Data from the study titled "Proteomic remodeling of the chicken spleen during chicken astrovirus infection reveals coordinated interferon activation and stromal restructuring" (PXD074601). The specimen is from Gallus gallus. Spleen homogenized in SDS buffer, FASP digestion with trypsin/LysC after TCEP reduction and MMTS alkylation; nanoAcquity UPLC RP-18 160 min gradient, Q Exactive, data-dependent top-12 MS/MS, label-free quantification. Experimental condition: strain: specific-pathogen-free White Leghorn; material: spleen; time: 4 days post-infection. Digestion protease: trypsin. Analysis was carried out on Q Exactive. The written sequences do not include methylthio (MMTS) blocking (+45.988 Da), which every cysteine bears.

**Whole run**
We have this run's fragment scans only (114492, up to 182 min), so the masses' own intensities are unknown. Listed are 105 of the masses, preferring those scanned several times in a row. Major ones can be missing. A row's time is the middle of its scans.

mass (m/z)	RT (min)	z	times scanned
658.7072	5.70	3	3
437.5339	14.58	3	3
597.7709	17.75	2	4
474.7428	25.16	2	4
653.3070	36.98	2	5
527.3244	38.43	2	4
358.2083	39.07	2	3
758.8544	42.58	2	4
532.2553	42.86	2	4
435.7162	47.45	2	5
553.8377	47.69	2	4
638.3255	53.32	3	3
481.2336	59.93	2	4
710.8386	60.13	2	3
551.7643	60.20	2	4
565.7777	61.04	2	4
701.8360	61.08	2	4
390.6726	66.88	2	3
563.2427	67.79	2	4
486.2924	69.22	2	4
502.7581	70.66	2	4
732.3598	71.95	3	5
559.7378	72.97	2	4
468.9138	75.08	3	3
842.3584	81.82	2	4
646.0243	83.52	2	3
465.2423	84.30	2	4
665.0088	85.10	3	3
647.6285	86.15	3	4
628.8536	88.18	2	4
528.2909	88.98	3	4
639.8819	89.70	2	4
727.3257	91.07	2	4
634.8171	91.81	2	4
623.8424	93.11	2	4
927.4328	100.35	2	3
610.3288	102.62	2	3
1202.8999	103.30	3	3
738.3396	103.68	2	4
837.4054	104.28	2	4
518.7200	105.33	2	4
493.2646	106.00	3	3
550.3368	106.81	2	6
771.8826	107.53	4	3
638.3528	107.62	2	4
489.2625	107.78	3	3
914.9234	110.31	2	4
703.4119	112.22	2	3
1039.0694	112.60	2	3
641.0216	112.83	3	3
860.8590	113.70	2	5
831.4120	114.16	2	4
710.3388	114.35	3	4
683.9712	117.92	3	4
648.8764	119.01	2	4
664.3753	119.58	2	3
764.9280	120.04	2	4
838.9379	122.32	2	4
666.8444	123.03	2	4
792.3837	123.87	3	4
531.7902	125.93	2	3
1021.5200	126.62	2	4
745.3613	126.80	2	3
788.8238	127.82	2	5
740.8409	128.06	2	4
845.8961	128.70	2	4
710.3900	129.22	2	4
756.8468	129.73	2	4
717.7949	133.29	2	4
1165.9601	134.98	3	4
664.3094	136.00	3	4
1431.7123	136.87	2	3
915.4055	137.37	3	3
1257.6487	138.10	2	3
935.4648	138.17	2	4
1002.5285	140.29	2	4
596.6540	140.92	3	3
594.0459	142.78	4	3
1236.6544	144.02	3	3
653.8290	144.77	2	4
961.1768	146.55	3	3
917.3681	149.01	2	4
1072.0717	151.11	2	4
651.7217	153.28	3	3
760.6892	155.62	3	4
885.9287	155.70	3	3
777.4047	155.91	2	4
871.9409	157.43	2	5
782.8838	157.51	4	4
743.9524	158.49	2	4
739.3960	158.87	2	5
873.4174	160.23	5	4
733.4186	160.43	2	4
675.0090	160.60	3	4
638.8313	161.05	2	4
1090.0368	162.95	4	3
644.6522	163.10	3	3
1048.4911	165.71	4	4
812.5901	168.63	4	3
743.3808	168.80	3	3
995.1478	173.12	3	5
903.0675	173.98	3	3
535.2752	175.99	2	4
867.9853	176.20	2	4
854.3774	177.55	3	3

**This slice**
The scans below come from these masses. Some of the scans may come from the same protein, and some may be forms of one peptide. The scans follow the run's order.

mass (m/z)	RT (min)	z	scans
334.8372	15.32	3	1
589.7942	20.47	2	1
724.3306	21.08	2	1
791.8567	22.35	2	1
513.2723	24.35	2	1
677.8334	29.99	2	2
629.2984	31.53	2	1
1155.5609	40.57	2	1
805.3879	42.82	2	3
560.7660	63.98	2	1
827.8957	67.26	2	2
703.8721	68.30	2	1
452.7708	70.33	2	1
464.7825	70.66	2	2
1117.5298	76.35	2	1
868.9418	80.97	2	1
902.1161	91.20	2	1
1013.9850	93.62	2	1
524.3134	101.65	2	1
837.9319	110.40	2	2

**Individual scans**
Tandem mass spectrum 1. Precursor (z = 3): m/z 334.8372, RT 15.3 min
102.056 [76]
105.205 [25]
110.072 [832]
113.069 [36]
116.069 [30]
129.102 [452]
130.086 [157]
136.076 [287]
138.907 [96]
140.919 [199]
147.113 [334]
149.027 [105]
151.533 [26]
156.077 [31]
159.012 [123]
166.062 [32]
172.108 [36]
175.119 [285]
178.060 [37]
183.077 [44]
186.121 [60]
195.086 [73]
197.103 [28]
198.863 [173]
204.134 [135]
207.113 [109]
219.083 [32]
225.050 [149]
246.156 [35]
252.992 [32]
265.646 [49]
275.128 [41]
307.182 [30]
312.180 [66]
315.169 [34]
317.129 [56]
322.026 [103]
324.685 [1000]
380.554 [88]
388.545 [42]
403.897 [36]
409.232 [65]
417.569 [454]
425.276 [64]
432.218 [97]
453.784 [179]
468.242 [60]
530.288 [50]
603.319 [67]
Peptide candidates: no reliable match

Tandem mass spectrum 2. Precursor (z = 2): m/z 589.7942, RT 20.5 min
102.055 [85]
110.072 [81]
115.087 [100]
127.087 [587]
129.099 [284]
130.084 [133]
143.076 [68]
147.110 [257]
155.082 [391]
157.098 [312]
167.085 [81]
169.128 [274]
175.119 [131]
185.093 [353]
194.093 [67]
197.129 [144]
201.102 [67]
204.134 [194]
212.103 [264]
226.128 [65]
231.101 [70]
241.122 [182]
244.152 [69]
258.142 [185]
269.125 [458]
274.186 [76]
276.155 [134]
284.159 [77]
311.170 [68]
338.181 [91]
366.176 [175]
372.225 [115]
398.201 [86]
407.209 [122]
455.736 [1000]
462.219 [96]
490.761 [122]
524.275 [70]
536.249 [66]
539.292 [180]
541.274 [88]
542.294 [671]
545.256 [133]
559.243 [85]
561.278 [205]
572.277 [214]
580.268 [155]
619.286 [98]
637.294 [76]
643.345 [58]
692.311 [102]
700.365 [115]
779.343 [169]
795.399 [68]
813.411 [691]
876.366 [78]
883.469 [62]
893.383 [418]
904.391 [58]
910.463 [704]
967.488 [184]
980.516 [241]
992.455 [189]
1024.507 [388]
Peptide candidates:
#1 GPGGPP(+15.99)GTP(+15.99)GPAGK: leaning
Fragment ions:
147.110,y1
204.134,y2
372.225,y4
542.294,y6
643.345,y7
700.365,y8
813.411,y9
407.209,y9++
910.463,y10
455.736,y10++
967.488,y11
1024.507,y12
561.278,y13++
155.082,b2
212.103,b3
269.125,b4
366.176,b5
536.249,b7
637.294,b8
130.084,y1-NH3
258.142,y3-NH3
795.399,y9-H2O
398.201,y9-H2O++
194.093,b3-H2O
619.286,b8-H2O
127.087,a2
338.181,a5

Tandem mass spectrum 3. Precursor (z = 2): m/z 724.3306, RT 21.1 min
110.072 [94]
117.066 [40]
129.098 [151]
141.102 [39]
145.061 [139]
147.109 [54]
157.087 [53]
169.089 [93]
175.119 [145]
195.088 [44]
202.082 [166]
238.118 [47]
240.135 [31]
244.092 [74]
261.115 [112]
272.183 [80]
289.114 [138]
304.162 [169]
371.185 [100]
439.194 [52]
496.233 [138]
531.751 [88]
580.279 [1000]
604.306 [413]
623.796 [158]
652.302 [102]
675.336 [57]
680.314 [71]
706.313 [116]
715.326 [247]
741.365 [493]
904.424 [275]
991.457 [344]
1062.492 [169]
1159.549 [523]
Peptide candidates:
#1 SGGSPASYHGSTSPR: confident
Fragment ions:
175.119,y1
604.306,y6
741.365,y7
371.185,y7++
904.424,y8
991.457,y9
496.233,y9++
1062.492,y10
531.751,y10++
1159.549,y11
580.279,y11++
623.796,y12++
652.302,y13++
145.061,b2
202.082,b3
289.114,b4
439.194,b6-H2O
117.066,a2
715.326,p-H2O++
195.088,int. HG
110.072,imm(H)

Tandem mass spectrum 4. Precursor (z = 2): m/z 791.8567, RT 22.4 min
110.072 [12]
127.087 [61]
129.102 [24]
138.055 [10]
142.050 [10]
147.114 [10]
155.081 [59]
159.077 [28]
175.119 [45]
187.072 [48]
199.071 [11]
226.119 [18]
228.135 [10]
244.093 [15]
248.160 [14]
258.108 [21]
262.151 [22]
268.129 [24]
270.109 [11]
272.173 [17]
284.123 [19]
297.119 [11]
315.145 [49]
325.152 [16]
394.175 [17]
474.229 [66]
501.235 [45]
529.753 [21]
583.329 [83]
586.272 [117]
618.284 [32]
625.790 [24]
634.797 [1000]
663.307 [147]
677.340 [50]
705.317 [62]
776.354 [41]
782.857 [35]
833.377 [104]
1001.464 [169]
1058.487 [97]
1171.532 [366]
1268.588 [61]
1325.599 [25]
Peptide candidates:
#1 GEAGPP(+15.99)GPAGASGSP(+15.99)GER: leaning
Fragment ions:
175.119,y1
474.229,y4
618.284,y6
705.317,y7
776.354,y8
833.377,y9
1001.464,y11
501.235,y11++
1058.487,y12
1171.532,y13
586.272,y13++
1268.588,y14
634.797,y14++
1325.599,y15
663.307,y15++
187.072,b2
258.108,b3
625.790,y14-H2O++
297.119,b4-H2O
394.175,b5-H2O
159.077,a2
782.857,p-H2O++
127.087,int. GP-CO
155.081,int. GP
226.119,int. AGP
268.129,int. GPP(+15.99)
325.152,int. GPP(+15.99)G

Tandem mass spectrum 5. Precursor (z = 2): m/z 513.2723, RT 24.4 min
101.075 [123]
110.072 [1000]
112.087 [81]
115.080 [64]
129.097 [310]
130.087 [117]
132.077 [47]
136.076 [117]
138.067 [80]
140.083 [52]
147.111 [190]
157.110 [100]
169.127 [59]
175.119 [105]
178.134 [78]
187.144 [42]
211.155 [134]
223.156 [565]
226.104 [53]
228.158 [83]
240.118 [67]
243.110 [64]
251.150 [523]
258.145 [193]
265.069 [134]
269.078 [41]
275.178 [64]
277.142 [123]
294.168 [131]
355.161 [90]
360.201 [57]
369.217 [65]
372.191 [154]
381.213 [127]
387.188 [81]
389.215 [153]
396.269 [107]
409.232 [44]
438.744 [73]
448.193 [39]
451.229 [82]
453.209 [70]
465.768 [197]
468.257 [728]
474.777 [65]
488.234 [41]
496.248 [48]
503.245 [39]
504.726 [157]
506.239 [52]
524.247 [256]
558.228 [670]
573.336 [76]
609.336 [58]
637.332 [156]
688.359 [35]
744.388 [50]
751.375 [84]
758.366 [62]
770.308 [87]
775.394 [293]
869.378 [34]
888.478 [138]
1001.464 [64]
Peptide candidates:
#1 HLSDAINQK: confident
Fragment ions:
147.111,y1
389.215,y3
573.336,y5
688.359,y6
775.394,y7
888.478,y8
251.150,b2
453.209,b4
524.247,b5
637.332,b6
751.375,b7
130.087,y1-NH3
258.145,y2-NH3
372.191,y3-NH3
758.366,y7-NH3
506.239,b5-H2O
223.156,a2
609.336,a6
243.110,int. NQ
387.188,int. LSDA
110.072,imm(H)

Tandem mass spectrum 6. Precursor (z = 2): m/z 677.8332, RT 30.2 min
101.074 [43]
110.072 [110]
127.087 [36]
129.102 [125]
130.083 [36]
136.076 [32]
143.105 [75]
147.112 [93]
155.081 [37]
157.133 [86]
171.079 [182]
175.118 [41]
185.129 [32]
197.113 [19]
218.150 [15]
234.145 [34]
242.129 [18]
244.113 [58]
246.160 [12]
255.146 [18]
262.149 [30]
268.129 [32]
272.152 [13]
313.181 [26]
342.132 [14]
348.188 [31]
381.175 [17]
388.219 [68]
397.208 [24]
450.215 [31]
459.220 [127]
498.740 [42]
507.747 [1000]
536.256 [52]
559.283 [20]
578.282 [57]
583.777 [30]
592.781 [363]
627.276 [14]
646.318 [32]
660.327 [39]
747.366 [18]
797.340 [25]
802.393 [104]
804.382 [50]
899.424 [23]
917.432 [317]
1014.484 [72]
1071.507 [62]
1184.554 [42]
Peptide candidates:
#1 GLP(+15.99)GPP(+15.99)GTSGNP(+15.99)GAK: leaning
Fragment ions:
147.112,y1
218.150,y2
388.219,y4
559.283,y6
646.318,y7
747.366,y8
804.382,y9
917.432,y10
459.220,y10++
1014.484,y11
507.747,y11++
1071.507,y12
536.256,y12++
1184.554,y13
592.781,y13++
129.102,y1-H2O
899.424,y10-H2O
450.215,y10-H2O++
498.740,y11-H2O++
583.777,y13-H2O++
127.087,int. GP-CO
155.081,int. GP
268.129,int. P(+15.99)GP
381.175,int. P(+15.99)GPP(+15.99)

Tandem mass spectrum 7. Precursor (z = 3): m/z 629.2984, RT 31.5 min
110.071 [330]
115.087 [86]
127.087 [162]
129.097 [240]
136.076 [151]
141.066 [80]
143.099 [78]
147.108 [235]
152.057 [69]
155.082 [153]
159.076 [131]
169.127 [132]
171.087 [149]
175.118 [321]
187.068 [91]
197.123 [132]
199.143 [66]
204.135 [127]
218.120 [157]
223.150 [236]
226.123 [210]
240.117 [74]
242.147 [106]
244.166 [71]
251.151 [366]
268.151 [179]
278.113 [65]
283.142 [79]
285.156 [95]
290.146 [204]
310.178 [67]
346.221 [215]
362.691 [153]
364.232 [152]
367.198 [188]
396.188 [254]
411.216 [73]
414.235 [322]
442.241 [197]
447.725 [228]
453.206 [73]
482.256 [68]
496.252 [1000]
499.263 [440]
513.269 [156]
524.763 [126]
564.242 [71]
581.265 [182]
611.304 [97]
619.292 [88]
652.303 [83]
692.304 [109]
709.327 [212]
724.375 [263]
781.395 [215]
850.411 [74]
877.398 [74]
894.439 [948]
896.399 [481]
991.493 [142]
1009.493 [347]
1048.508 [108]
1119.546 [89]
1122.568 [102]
Peptide candidates:
#1 GEP(+15.99)GPQGQAGPP(+15.99)GPQGPP(+15.99)GR: leaning
Fragment ions:
175.118,y1
442.241,y4
499.263,y5
724.375,y7
362.691,y7++
781.395,y8
894.439,y9
447.725,y9++
991.493,y10
496.252,y10++
1048.508,y11
524.763,y11++
1119.546,y12
850.411,y18++
187.068,b2
564.242,b6-H2O
159.076,a2
283.142,int. GPQ
396.188,int. P(+15.99)GPQ
453.206,int. P(+15.99)GPQG
581.265,int. P(+15.99)GPQGQ

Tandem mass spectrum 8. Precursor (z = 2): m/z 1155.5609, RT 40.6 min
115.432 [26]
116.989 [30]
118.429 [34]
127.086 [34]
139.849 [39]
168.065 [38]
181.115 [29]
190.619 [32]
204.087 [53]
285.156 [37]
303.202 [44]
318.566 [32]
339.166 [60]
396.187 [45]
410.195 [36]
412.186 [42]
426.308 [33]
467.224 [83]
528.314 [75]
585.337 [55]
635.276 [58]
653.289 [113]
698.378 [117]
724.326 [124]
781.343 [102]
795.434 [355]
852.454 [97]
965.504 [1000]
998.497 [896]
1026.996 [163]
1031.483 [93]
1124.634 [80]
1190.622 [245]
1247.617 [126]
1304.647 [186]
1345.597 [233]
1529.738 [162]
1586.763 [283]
Peptide candidates:
#1 GEAGPP(+15.99)GAAGPQGGPGAP(+15.99)GPP(+15.99)GPQGVK: leaning
Fragment ions:
303.202,y3
528.314,y5
585.337,y6
698.378,y7
795.434,y8
852.454,y9
965.504,y10
1190.622,y13
1247.617,y14
1304.647,y15
1586.763,y18
998.497,y23++
1026.996,y24++
412.186,b5
653.289,b8
724.326,b9
781.343,b10
1345.597,b17
635.276,b8-H2O
285.156,int. QGV
339.166,int. AGPP(+15.99)
396.187,int. P(+15.99)GPQ
467.224,int. PP(+15.99)GAAG

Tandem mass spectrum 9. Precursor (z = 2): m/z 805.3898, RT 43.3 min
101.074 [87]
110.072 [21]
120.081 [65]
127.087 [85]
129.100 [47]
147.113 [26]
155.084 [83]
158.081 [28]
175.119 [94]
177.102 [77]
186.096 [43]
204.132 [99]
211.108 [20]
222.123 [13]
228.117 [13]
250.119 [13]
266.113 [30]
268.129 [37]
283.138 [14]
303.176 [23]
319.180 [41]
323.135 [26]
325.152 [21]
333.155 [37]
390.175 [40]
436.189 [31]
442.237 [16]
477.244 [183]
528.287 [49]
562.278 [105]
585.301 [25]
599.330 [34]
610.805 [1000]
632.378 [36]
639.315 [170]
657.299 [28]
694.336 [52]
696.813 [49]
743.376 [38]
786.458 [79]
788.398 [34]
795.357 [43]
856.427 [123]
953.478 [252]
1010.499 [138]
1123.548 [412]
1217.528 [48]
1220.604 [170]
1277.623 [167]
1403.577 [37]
Peptide candidates:
#1 GFQGPP(+15.99)GPP(+15.99)GSAGPAGAR: leaning
Fragment ions:
175.119,y1
303.176,y3
528.287,y6
599.330,y7
743.376,y9
856.427,y10
953.478,y11
477.244,y11++
1010.499,y12
1123.548,y13
562.278,y13++
1220.604,y14
610.805,y14++
1277.623,y15
639.315,y15++
333.155,b3
390.175,b4
657.299,b7
694.336,y16-H2O++
177.102,a2
211.108,int. PP(+15.99)
268.129,int. GPP(+15.99)
283.138,int. QGP
325.152,int. GPP(+15.99)G
120.081,imm(F)

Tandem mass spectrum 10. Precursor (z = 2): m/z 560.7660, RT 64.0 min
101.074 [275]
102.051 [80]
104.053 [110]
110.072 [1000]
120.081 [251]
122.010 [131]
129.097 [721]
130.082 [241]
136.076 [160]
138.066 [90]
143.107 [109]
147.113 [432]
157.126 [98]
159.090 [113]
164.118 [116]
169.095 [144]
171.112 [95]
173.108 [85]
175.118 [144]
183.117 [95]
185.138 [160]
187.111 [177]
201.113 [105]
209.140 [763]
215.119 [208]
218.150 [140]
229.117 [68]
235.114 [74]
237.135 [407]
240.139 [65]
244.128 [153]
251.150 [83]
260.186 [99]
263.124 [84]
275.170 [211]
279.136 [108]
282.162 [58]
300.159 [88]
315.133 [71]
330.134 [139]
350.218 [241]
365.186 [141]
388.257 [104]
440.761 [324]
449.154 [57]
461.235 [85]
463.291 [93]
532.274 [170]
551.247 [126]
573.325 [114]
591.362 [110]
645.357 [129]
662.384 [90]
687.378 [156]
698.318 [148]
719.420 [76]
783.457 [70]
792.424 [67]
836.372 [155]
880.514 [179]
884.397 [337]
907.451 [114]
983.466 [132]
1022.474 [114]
Peptide candidates:
#1 HVWFGESMK: confident
Fragment ions:
147.113,y1
365.186,y3
551.247,y5
698.318,y6
884.397,y7
983.466,y8
237.135,b2
209.140,a2
104.053,imm(M)
110.072,imm(H)
120.081,imm(F)
159.090,imm(W)

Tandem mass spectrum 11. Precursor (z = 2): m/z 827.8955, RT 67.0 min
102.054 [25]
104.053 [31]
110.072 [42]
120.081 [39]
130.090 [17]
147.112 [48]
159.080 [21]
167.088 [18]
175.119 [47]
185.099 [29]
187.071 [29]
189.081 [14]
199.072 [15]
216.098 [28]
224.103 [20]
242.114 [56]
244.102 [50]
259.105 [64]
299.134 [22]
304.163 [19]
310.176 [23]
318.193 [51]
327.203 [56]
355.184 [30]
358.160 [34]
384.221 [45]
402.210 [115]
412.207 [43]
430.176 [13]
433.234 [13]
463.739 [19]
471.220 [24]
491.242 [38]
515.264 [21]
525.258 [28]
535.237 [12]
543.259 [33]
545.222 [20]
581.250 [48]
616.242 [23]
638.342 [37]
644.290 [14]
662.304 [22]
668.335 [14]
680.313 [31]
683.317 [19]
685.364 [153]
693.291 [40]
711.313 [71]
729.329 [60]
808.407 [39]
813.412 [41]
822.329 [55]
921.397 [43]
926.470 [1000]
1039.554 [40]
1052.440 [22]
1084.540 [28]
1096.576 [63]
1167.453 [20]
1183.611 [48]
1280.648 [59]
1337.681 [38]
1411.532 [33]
Peptide candidates:
#1 GEMGPSGIP(+15.99)GAP(+15.99)GLP(+15.99)GGR: leaning
Fragment ions:
175.119,y1
402.210,y4
685.364,y7
926.470,y10
463.739,y10++
1039.554,y11
1096.576,y12
1183.611,y13
1337.681,y15
187.071,b2
616.242,b7
729.329,b8
668.335,y7-NH3
711.313,b8-H2O
224.103,int. GPS-H2O
242.114,int. GPS
299.134,int. GPSG
102.054,imm(E)
104.053,imm(M)

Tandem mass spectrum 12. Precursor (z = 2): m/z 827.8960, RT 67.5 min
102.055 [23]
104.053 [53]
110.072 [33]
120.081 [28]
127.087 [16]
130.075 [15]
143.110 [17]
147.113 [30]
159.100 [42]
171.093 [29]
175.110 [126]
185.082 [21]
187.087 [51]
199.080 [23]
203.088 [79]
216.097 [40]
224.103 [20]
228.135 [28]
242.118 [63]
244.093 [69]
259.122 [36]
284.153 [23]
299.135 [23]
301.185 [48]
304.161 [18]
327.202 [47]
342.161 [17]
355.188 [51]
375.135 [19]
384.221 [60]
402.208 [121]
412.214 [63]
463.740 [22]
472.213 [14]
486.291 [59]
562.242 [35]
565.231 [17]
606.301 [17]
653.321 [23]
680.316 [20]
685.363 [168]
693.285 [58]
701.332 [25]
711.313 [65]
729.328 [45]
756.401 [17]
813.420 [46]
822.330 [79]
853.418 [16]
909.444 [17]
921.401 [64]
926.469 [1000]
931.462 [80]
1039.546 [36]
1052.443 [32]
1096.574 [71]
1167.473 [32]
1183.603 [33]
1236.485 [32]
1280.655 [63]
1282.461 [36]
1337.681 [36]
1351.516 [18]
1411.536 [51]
Peptide candidates:
#1 GEMGPSGIP(+15.99)GAP(+15.99)GLP(+15.99)GGR: leaning
Fragment ions:
402.208,y4
685.363,y7
756.401,y8
813.420,y9
926.469,y10
463.740,y10++
1039.546,y11
1096.574,y12
1183.603,y13
1280.655,y14
1337.681,y15
375.135,b4
729.328,b8
909.444,y10-NH3
711.313,b8-H2O
701.332,a8
299.135,int. GPSG
102.055,imm(E)
104.053,imm(M)

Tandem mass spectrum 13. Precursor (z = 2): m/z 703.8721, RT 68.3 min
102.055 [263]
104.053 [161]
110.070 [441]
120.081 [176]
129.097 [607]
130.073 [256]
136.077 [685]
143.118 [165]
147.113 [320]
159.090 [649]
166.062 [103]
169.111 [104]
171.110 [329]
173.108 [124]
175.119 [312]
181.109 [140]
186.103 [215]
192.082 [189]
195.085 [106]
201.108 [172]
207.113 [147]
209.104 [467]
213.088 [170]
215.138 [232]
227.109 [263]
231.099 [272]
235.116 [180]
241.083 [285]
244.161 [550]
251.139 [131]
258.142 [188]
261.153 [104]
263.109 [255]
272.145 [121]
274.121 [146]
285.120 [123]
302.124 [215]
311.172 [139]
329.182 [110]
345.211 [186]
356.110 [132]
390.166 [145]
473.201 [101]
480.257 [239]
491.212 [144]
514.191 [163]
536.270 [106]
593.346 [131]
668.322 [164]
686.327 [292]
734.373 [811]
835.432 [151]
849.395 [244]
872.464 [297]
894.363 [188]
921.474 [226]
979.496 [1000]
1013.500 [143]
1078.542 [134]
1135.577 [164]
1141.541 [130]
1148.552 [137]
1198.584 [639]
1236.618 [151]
Peptide candidates:
#1 VATGVGSNQITFGR: confident
Fragment ions:
175.119,y1
480.257,y4
593.346,y5
835.432,y7
979.496,y9
1135.577,y11
1236.618,y12
171.110,b2
329.182,b4
311.172,b4-H2O
143.118,a2
244.161,a3
120.081,imm(F)

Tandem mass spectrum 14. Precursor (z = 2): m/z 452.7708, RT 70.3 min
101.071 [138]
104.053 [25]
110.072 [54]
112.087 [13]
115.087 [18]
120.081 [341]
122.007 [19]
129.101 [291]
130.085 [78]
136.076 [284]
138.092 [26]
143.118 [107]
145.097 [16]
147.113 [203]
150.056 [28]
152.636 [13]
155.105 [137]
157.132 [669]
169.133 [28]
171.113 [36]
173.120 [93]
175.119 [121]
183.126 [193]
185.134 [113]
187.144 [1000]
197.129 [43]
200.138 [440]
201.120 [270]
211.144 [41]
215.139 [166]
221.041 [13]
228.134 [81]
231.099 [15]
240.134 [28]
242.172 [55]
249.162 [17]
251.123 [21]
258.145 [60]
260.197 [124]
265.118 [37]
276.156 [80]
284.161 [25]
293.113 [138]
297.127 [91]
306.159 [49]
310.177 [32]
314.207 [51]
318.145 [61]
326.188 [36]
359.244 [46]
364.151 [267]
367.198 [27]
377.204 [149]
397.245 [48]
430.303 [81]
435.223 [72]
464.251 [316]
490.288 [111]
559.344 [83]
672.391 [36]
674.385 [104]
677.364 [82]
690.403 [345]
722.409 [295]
Peptide candidates:
#1 TLSLLTEK: confident
Fragment ions:
147.113,y1
276.156,y2
377.204,y3
490.288,y4
690.403,y6
215.139,b2
129.101,y1-H2O
130.085,y1-NH3
258.145,y2-H2O
672.391,y6-H2O
197.129,b2-H2O
284.161,b3-H2O
397.245,b4-H2O
187.144,a2
314.207,int. LSL

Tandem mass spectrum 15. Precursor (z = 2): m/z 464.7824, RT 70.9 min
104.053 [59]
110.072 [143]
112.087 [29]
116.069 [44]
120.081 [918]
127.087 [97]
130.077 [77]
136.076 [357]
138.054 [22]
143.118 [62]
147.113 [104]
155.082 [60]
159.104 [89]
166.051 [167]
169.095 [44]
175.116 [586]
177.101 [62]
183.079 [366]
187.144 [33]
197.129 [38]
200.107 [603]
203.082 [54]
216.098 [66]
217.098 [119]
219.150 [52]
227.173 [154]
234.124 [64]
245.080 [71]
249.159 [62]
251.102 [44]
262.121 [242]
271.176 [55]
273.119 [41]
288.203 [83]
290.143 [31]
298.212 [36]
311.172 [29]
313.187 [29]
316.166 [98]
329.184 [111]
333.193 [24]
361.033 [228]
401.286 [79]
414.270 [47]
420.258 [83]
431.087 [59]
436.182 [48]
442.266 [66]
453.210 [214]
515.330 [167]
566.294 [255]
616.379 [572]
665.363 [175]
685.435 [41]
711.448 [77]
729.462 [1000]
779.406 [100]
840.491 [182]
Peptide candidates:
#1 AQLTNLIR: confident
Fragment ions:
288.203,y2
401.286,y3
515.330,y4
616.379,y5
729.462,y6
313.187,b3
271.176,y2-NH3
711.448,y6-H2O
840.491,y7-NH3
420.258,y7-H2O++
183.079,b2-NH3
311.172,int. LTN-H2O
329.184,int. LTN
442.266,int. LTNL
112.087,imm(R-NH3)

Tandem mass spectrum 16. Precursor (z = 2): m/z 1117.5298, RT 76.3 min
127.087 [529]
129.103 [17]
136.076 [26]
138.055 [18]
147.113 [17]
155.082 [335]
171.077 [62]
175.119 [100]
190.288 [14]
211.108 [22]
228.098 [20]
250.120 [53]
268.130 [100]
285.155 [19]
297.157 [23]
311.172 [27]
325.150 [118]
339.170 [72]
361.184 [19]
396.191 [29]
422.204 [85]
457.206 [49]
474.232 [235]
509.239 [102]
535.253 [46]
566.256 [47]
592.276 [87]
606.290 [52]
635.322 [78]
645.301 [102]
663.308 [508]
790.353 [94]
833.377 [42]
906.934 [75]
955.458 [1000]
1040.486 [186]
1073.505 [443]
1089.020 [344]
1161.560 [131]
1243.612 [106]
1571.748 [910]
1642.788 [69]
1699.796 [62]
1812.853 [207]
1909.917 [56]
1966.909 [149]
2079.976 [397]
Peptide candidates:
#1 GPP(+15.99)GPP(+15.99)GAP(+15.99)GGTGLP(+15.99)GLQGMP(+15.99)GER: leaning
Fragment ions:
175.119,y1
361.184,y3
474.232,y4
790.353,y7
1073.505,y10
1243.612,y12
1571.748,y16
1642.788,y17
1699.796,y18
1812.853,y19
906.934,y19++
1909.917,y20
955.458,y20++
1966.909,y21
2079.976,y22
1040.486,y22++
1089.020,y23++
155.082,b2
268.130,b3
325.150,b4
422.204,b5
535.253,b6
592.276,b7
663.308,b8
833.377,b10
1161.560,b14
457.206,y4-NH3
250.120,b3-H2O
645.301,b8-H2O
127.087,a2
297.157,a4
171.077,int. P(+15.99)G
211.108,int. PP(+15.99)
228.098,int. P(+15.99)GG
339.170,int. PP(+15.99)GA
509.239,int. P(+15.99)GPP(+15.99)GA

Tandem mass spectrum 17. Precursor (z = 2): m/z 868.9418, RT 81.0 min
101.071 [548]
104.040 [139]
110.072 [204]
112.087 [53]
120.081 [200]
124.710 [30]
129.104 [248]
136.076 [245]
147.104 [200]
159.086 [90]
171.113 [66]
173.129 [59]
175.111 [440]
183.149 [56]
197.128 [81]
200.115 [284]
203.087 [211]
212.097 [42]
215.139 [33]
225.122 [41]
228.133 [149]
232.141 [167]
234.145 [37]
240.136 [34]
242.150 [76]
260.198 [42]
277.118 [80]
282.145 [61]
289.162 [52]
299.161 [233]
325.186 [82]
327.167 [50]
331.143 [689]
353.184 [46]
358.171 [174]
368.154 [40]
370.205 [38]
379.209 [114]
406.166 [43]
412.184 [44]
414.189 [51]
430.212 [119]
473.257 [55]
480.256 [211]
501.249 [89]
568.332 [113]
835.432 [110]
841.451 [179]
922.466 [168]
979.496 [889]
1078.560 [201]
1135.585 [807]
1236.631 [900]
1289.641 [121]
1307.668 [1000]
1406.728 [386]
Compared with scan 13, this peptide measures about 330.14 Da heavier. Recurring here: that scan's y4, y9, y11 and y12. Moved by the same mass: that scan's b2 to 501.249 (b5 here).
Peptide candidates:
#1 MAQVATGVGSNQITFGR: confident
Fragment ions:
232.141,y2
379.209,y3
480.256,y4
922.466,y8
979.496,y9
1078.560,y10
1135.585,y11
1236.631,y12
1307.668,y13
1406.728,y14
203.087,b2
331.143,b3
430.212,b4
501.249,b5
473.257,a5
171.113,int. VA
197.128,int. IT-H2O
215.139,int. IT
228.133,int. QV
242.150,int. QI
358.171,int. VGSN
370.205,int. AQVA
101.071,imm(Q)
112.087,imm(R-NH3)
120.081,imm(F)

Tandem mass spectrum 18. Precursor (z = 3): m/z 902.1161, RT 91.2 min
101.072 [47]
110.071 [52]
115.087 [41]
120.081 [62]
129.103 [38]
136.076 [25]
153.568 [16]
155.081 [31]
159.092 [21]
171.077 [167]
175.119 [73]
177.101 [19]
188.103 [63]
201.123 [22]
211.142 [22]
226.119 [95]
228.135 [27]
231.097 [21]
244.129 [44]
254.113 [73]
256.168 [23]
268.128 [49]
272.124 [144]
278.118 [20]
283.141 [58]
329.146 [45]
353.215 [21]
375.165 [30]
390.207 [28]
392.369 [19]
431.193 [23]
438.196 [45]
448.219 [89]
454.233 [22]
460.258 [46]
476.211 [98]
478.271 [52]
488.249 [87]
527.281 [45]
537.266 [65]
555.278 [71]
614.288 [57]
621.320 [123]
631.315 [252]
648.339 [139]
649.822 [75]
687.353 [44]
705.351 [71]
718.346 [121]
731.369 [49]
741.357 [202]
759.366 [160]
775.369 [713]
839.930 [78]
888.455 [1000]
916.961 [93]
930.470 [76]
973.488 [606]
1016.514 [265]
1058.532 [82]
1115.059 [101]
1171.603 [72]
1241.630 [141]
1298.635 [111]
Peptide candidates:
#1 GFP(+15.99)GTP(+15.99)GLP(+15.99)GPP(+15.99)GPLGPQGAIGSP(+15.99)GASGAR: leaning
Fragment ions:
175.119,y1
390.207,y4
631.315,y7
718.346,y8
775.369,y9
888.455,y10
1016.514,y12
1241.630,y14
621.320,y14++
1298.635,y15
649.822,y15++
839.930,y19++
916.961,y21++
973.488,y22++
1058.532,y24++
1115.059,y25++
375.165,b4
476.211,b5
759.366,b8
614.288,y7-NH3
741.357,b8-H2O
177.101,a2
448.219,a5
731.369,a8
155.081,int. GP
171.077,int. P(+15.99)G
211.142,int. PL
226.119,int. PQ
254.113,int. P(+15.99)GT-H2O
268.128,int. P(+15.99)GP
272.124,int. P(+15.99)GT
283.141,int. GPQ
329.146,int. GTP(+15.99)G
438.196,int. P(+15.99)GPP(+15.99)G
555.278,int. P(+15.99)GTP(+15.99)GL
101.072,imm(Q)
120.081,imm(F)

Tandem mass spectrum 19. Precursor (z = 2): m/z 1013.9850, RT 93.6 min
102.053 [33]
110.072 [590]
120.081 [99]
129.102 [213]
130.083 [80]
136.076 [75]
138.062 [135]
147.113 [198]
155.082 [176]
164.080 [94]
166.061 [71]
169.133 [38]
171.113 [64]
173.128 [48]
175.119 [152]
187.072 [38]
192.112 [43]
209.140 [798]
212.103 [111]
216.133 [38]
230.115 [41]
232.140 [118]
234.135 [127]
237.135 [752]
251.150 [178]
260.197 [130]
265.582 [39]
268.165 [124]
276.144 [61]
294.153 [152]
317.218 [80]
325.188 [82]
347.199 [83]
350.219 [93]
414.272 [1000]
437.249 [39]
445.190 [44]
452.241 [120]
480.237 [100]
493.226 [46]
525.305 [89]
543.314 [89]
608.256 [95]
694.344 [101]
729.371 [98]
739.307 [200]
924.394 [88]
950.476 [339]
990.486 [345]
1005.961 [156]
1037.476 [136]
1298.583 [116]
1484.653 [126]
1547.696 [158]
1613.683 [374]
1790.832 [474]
Peptide candidates:
#1 HVGWGSDQGIGGFGEEPGIK: confident
Fragment ions:
147.113,y1
260.197,y2
317.218,y3
414.272,y4
543.314,y5
729.371,y7
990.486,y10
1790.832,y18
237.135,b2
294.153,b3
480.237,b4
739.307,b7
924.394,b9
1037.476,b10
1298.583,b13
1484.653,b15
1613.683,b16
129.102,y1-H2O
525.305,y5-H2O
276.144,b3-H2O
209.140,a2
452.241,a4
155.082,int. PG
171.113,int. GI
187.072,int. GE
268.165,int. PGI
110.072,imm(H)
120.081,imm(F)

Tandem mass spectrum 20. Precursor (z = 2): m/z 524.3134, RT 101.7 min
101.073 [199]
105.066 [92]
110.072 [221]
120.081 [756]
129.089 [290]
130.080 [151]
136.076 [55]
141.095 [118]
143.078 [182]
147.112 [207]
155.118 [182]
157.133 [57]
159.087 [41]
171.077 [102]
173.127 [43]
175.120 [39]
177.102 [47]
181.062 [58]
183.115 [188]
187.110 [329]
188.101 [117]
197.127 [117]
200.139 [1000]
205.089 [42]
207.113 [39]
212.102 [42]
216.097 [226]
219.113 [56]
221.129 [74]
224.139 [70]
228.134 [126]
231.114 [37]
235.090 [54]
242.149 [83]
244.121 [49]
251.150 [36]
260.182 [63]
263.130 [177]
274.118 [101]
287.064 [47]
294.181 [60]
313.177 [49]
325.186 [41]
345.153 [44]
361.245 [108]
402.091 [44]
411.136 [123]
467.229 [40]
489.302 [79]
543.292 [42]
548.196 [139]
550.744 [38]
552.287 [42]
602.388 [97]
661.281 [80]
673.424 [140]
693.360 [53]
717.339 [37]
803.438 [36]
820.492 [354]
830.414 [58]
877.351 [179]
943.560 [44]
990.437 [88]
Peptide candidates:
#1 NIFAIQTLK: confident
Fragment ions:
147.112,y1
361.245,y3
489.302,y4
602.388,y5
673.424,y6
820.492,y7
228.134,b2
200.139,a2
120.081,imm(F)

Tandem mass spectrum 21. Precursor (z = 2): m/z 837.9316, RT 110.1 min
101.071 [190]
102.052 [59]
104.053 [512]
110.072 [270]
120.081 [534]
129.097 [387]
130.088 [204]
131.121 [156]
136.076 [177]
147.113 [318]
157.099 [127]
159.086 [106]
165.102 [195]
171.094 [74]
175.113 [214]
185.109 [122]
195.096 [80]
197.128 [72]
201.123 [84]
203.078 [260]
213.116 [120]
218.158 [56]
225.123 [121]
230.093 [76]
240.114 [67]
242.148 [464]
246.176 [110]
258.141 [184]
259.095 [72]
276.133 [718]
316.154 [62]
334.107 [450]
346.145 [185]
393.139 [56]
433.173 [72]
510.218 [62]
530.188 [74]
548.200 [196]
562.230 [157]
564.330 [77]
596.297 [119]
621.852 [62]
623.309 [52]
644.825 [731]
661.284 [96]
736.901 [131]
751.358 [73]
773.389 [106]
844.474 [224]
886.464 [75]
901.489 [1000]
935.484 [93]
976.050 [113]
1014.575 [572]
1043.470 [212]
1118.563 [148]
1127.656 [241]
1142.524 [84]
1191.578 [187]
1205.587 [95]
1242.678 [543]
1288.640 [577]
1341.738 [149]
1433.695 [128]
Peptide candidates:
#1 SDMVDLLGPRPFAEK: confident
Fragment ions:
147.113,y1
844.474,y7
901.489,y8
1014.575,y9
1127.656,y10
564.330,y10++
1242.678,y11
621.852,y11++
1341.738,y12
736.901,y13++
334.107,b3
433.173,b4
548.200,b5
661.284,b6
130.088,y1-NH3
258.141,y2-H2O
530.188,b5-H2O
346.145,int. DMV
104.053,imm(M)
120.081,imm(F)

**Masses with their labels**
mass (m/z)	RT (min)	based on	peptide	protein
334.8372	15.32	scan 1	unassigned	-
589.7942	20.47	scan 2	GPGGPP(+15.99)GTP(+15.99)GPAGK (uncertain)	COL3A1, if the peptide is right
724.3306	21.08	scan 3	SGGSPASYHGSTSPR	EPN2
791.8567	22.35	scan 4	GEAGPP(+15.99)GPAGASGSP(+15.99)GER (uncertain)	COL3A1, if the peptide is right
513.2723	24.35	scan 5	HLSDAINQK	AFG3L2
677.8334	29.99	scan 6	GLP(+15.99)GPP(+15.99)GTSGNP(+15.99)GAK (uncertain)	COL3A1, if the peptide is right
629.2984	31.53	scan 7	GEP(+15.99)GPQGQAGPP(+15.99)GPQGPP(+15.99)GR (uncertain)	COL3A1, if the peptide is right
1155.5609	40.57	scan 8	GEAGPP(+15.99)GAAGPQGGPGAP(+15.99)GPP(+15.99)GPQGVK (uncertain)	COL3A1, if the peptide is right
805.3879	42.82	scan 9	GFQGPP(+15.99)GPP(+15.99)GSAGPAGAR (uncertain)	COL3A1, if the peptide is right
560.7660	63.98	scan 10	HVWFGESMK	COL3A1
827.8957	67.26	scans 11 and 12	GEMGPSGIP(+15.99)GAP(+15.99)GLP(+15.99)GGR (uncertain)	COL3A1, if the peptide is right
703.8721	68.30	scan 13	VATGVGSNQITFGR	EPN2
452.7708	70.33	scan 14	TLSLLTEK	AFG3L2
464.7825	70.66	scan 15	AQLTNLIR	IER3IP1
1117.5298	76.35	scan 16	GPP(+15.99)GPP(+15.99)GAP(+15.99)GGTGLP(+15.99)GLQGMP(+15.99)GER (uncertain)	COL3A1, if the peptide is right
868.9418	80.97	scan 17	MAQVATGVGSNQITFGR	EPN2
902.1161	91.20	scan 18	GFP(+15.99)GTP(+15.99)GLP(+15.99)GPP(+15.99)GPLGPQGAIGSP(+15.99)GASGAR (uncertain)	COL3A1, if the peptide is right
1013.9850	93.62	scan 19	HVGWGSDQGIGGFGEEPGIK	IER3IP1
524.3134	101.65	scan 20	NIFAIQTLK	EPN2
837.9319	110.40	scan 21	SDMVDLLGPRPFAEK	AFG3L2

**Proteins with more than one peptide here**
- Scans 3, 13, 17 and 20: 4 peptides of Epsin 2 (EPN2, A0A3Q2UI02). These scans cover residues 99-107, 154-170 and 189-203 of its 593 residues.
- Scans 5, 14 and 21: 3 peptides of AFG3 like matrix AAA peptidase subunit 2 (AFG3L2, A0A8V0X9X4). These scans cover residues 536-544, 713-720 and 740-754 of its 806 residues.
- Scans 15 and 19: 2 peptides of Immediate early response 3-interacting protein 1 (IER3IP1, A0A8V0YCU4). These scans cover residues 30-57 of its 122 residues.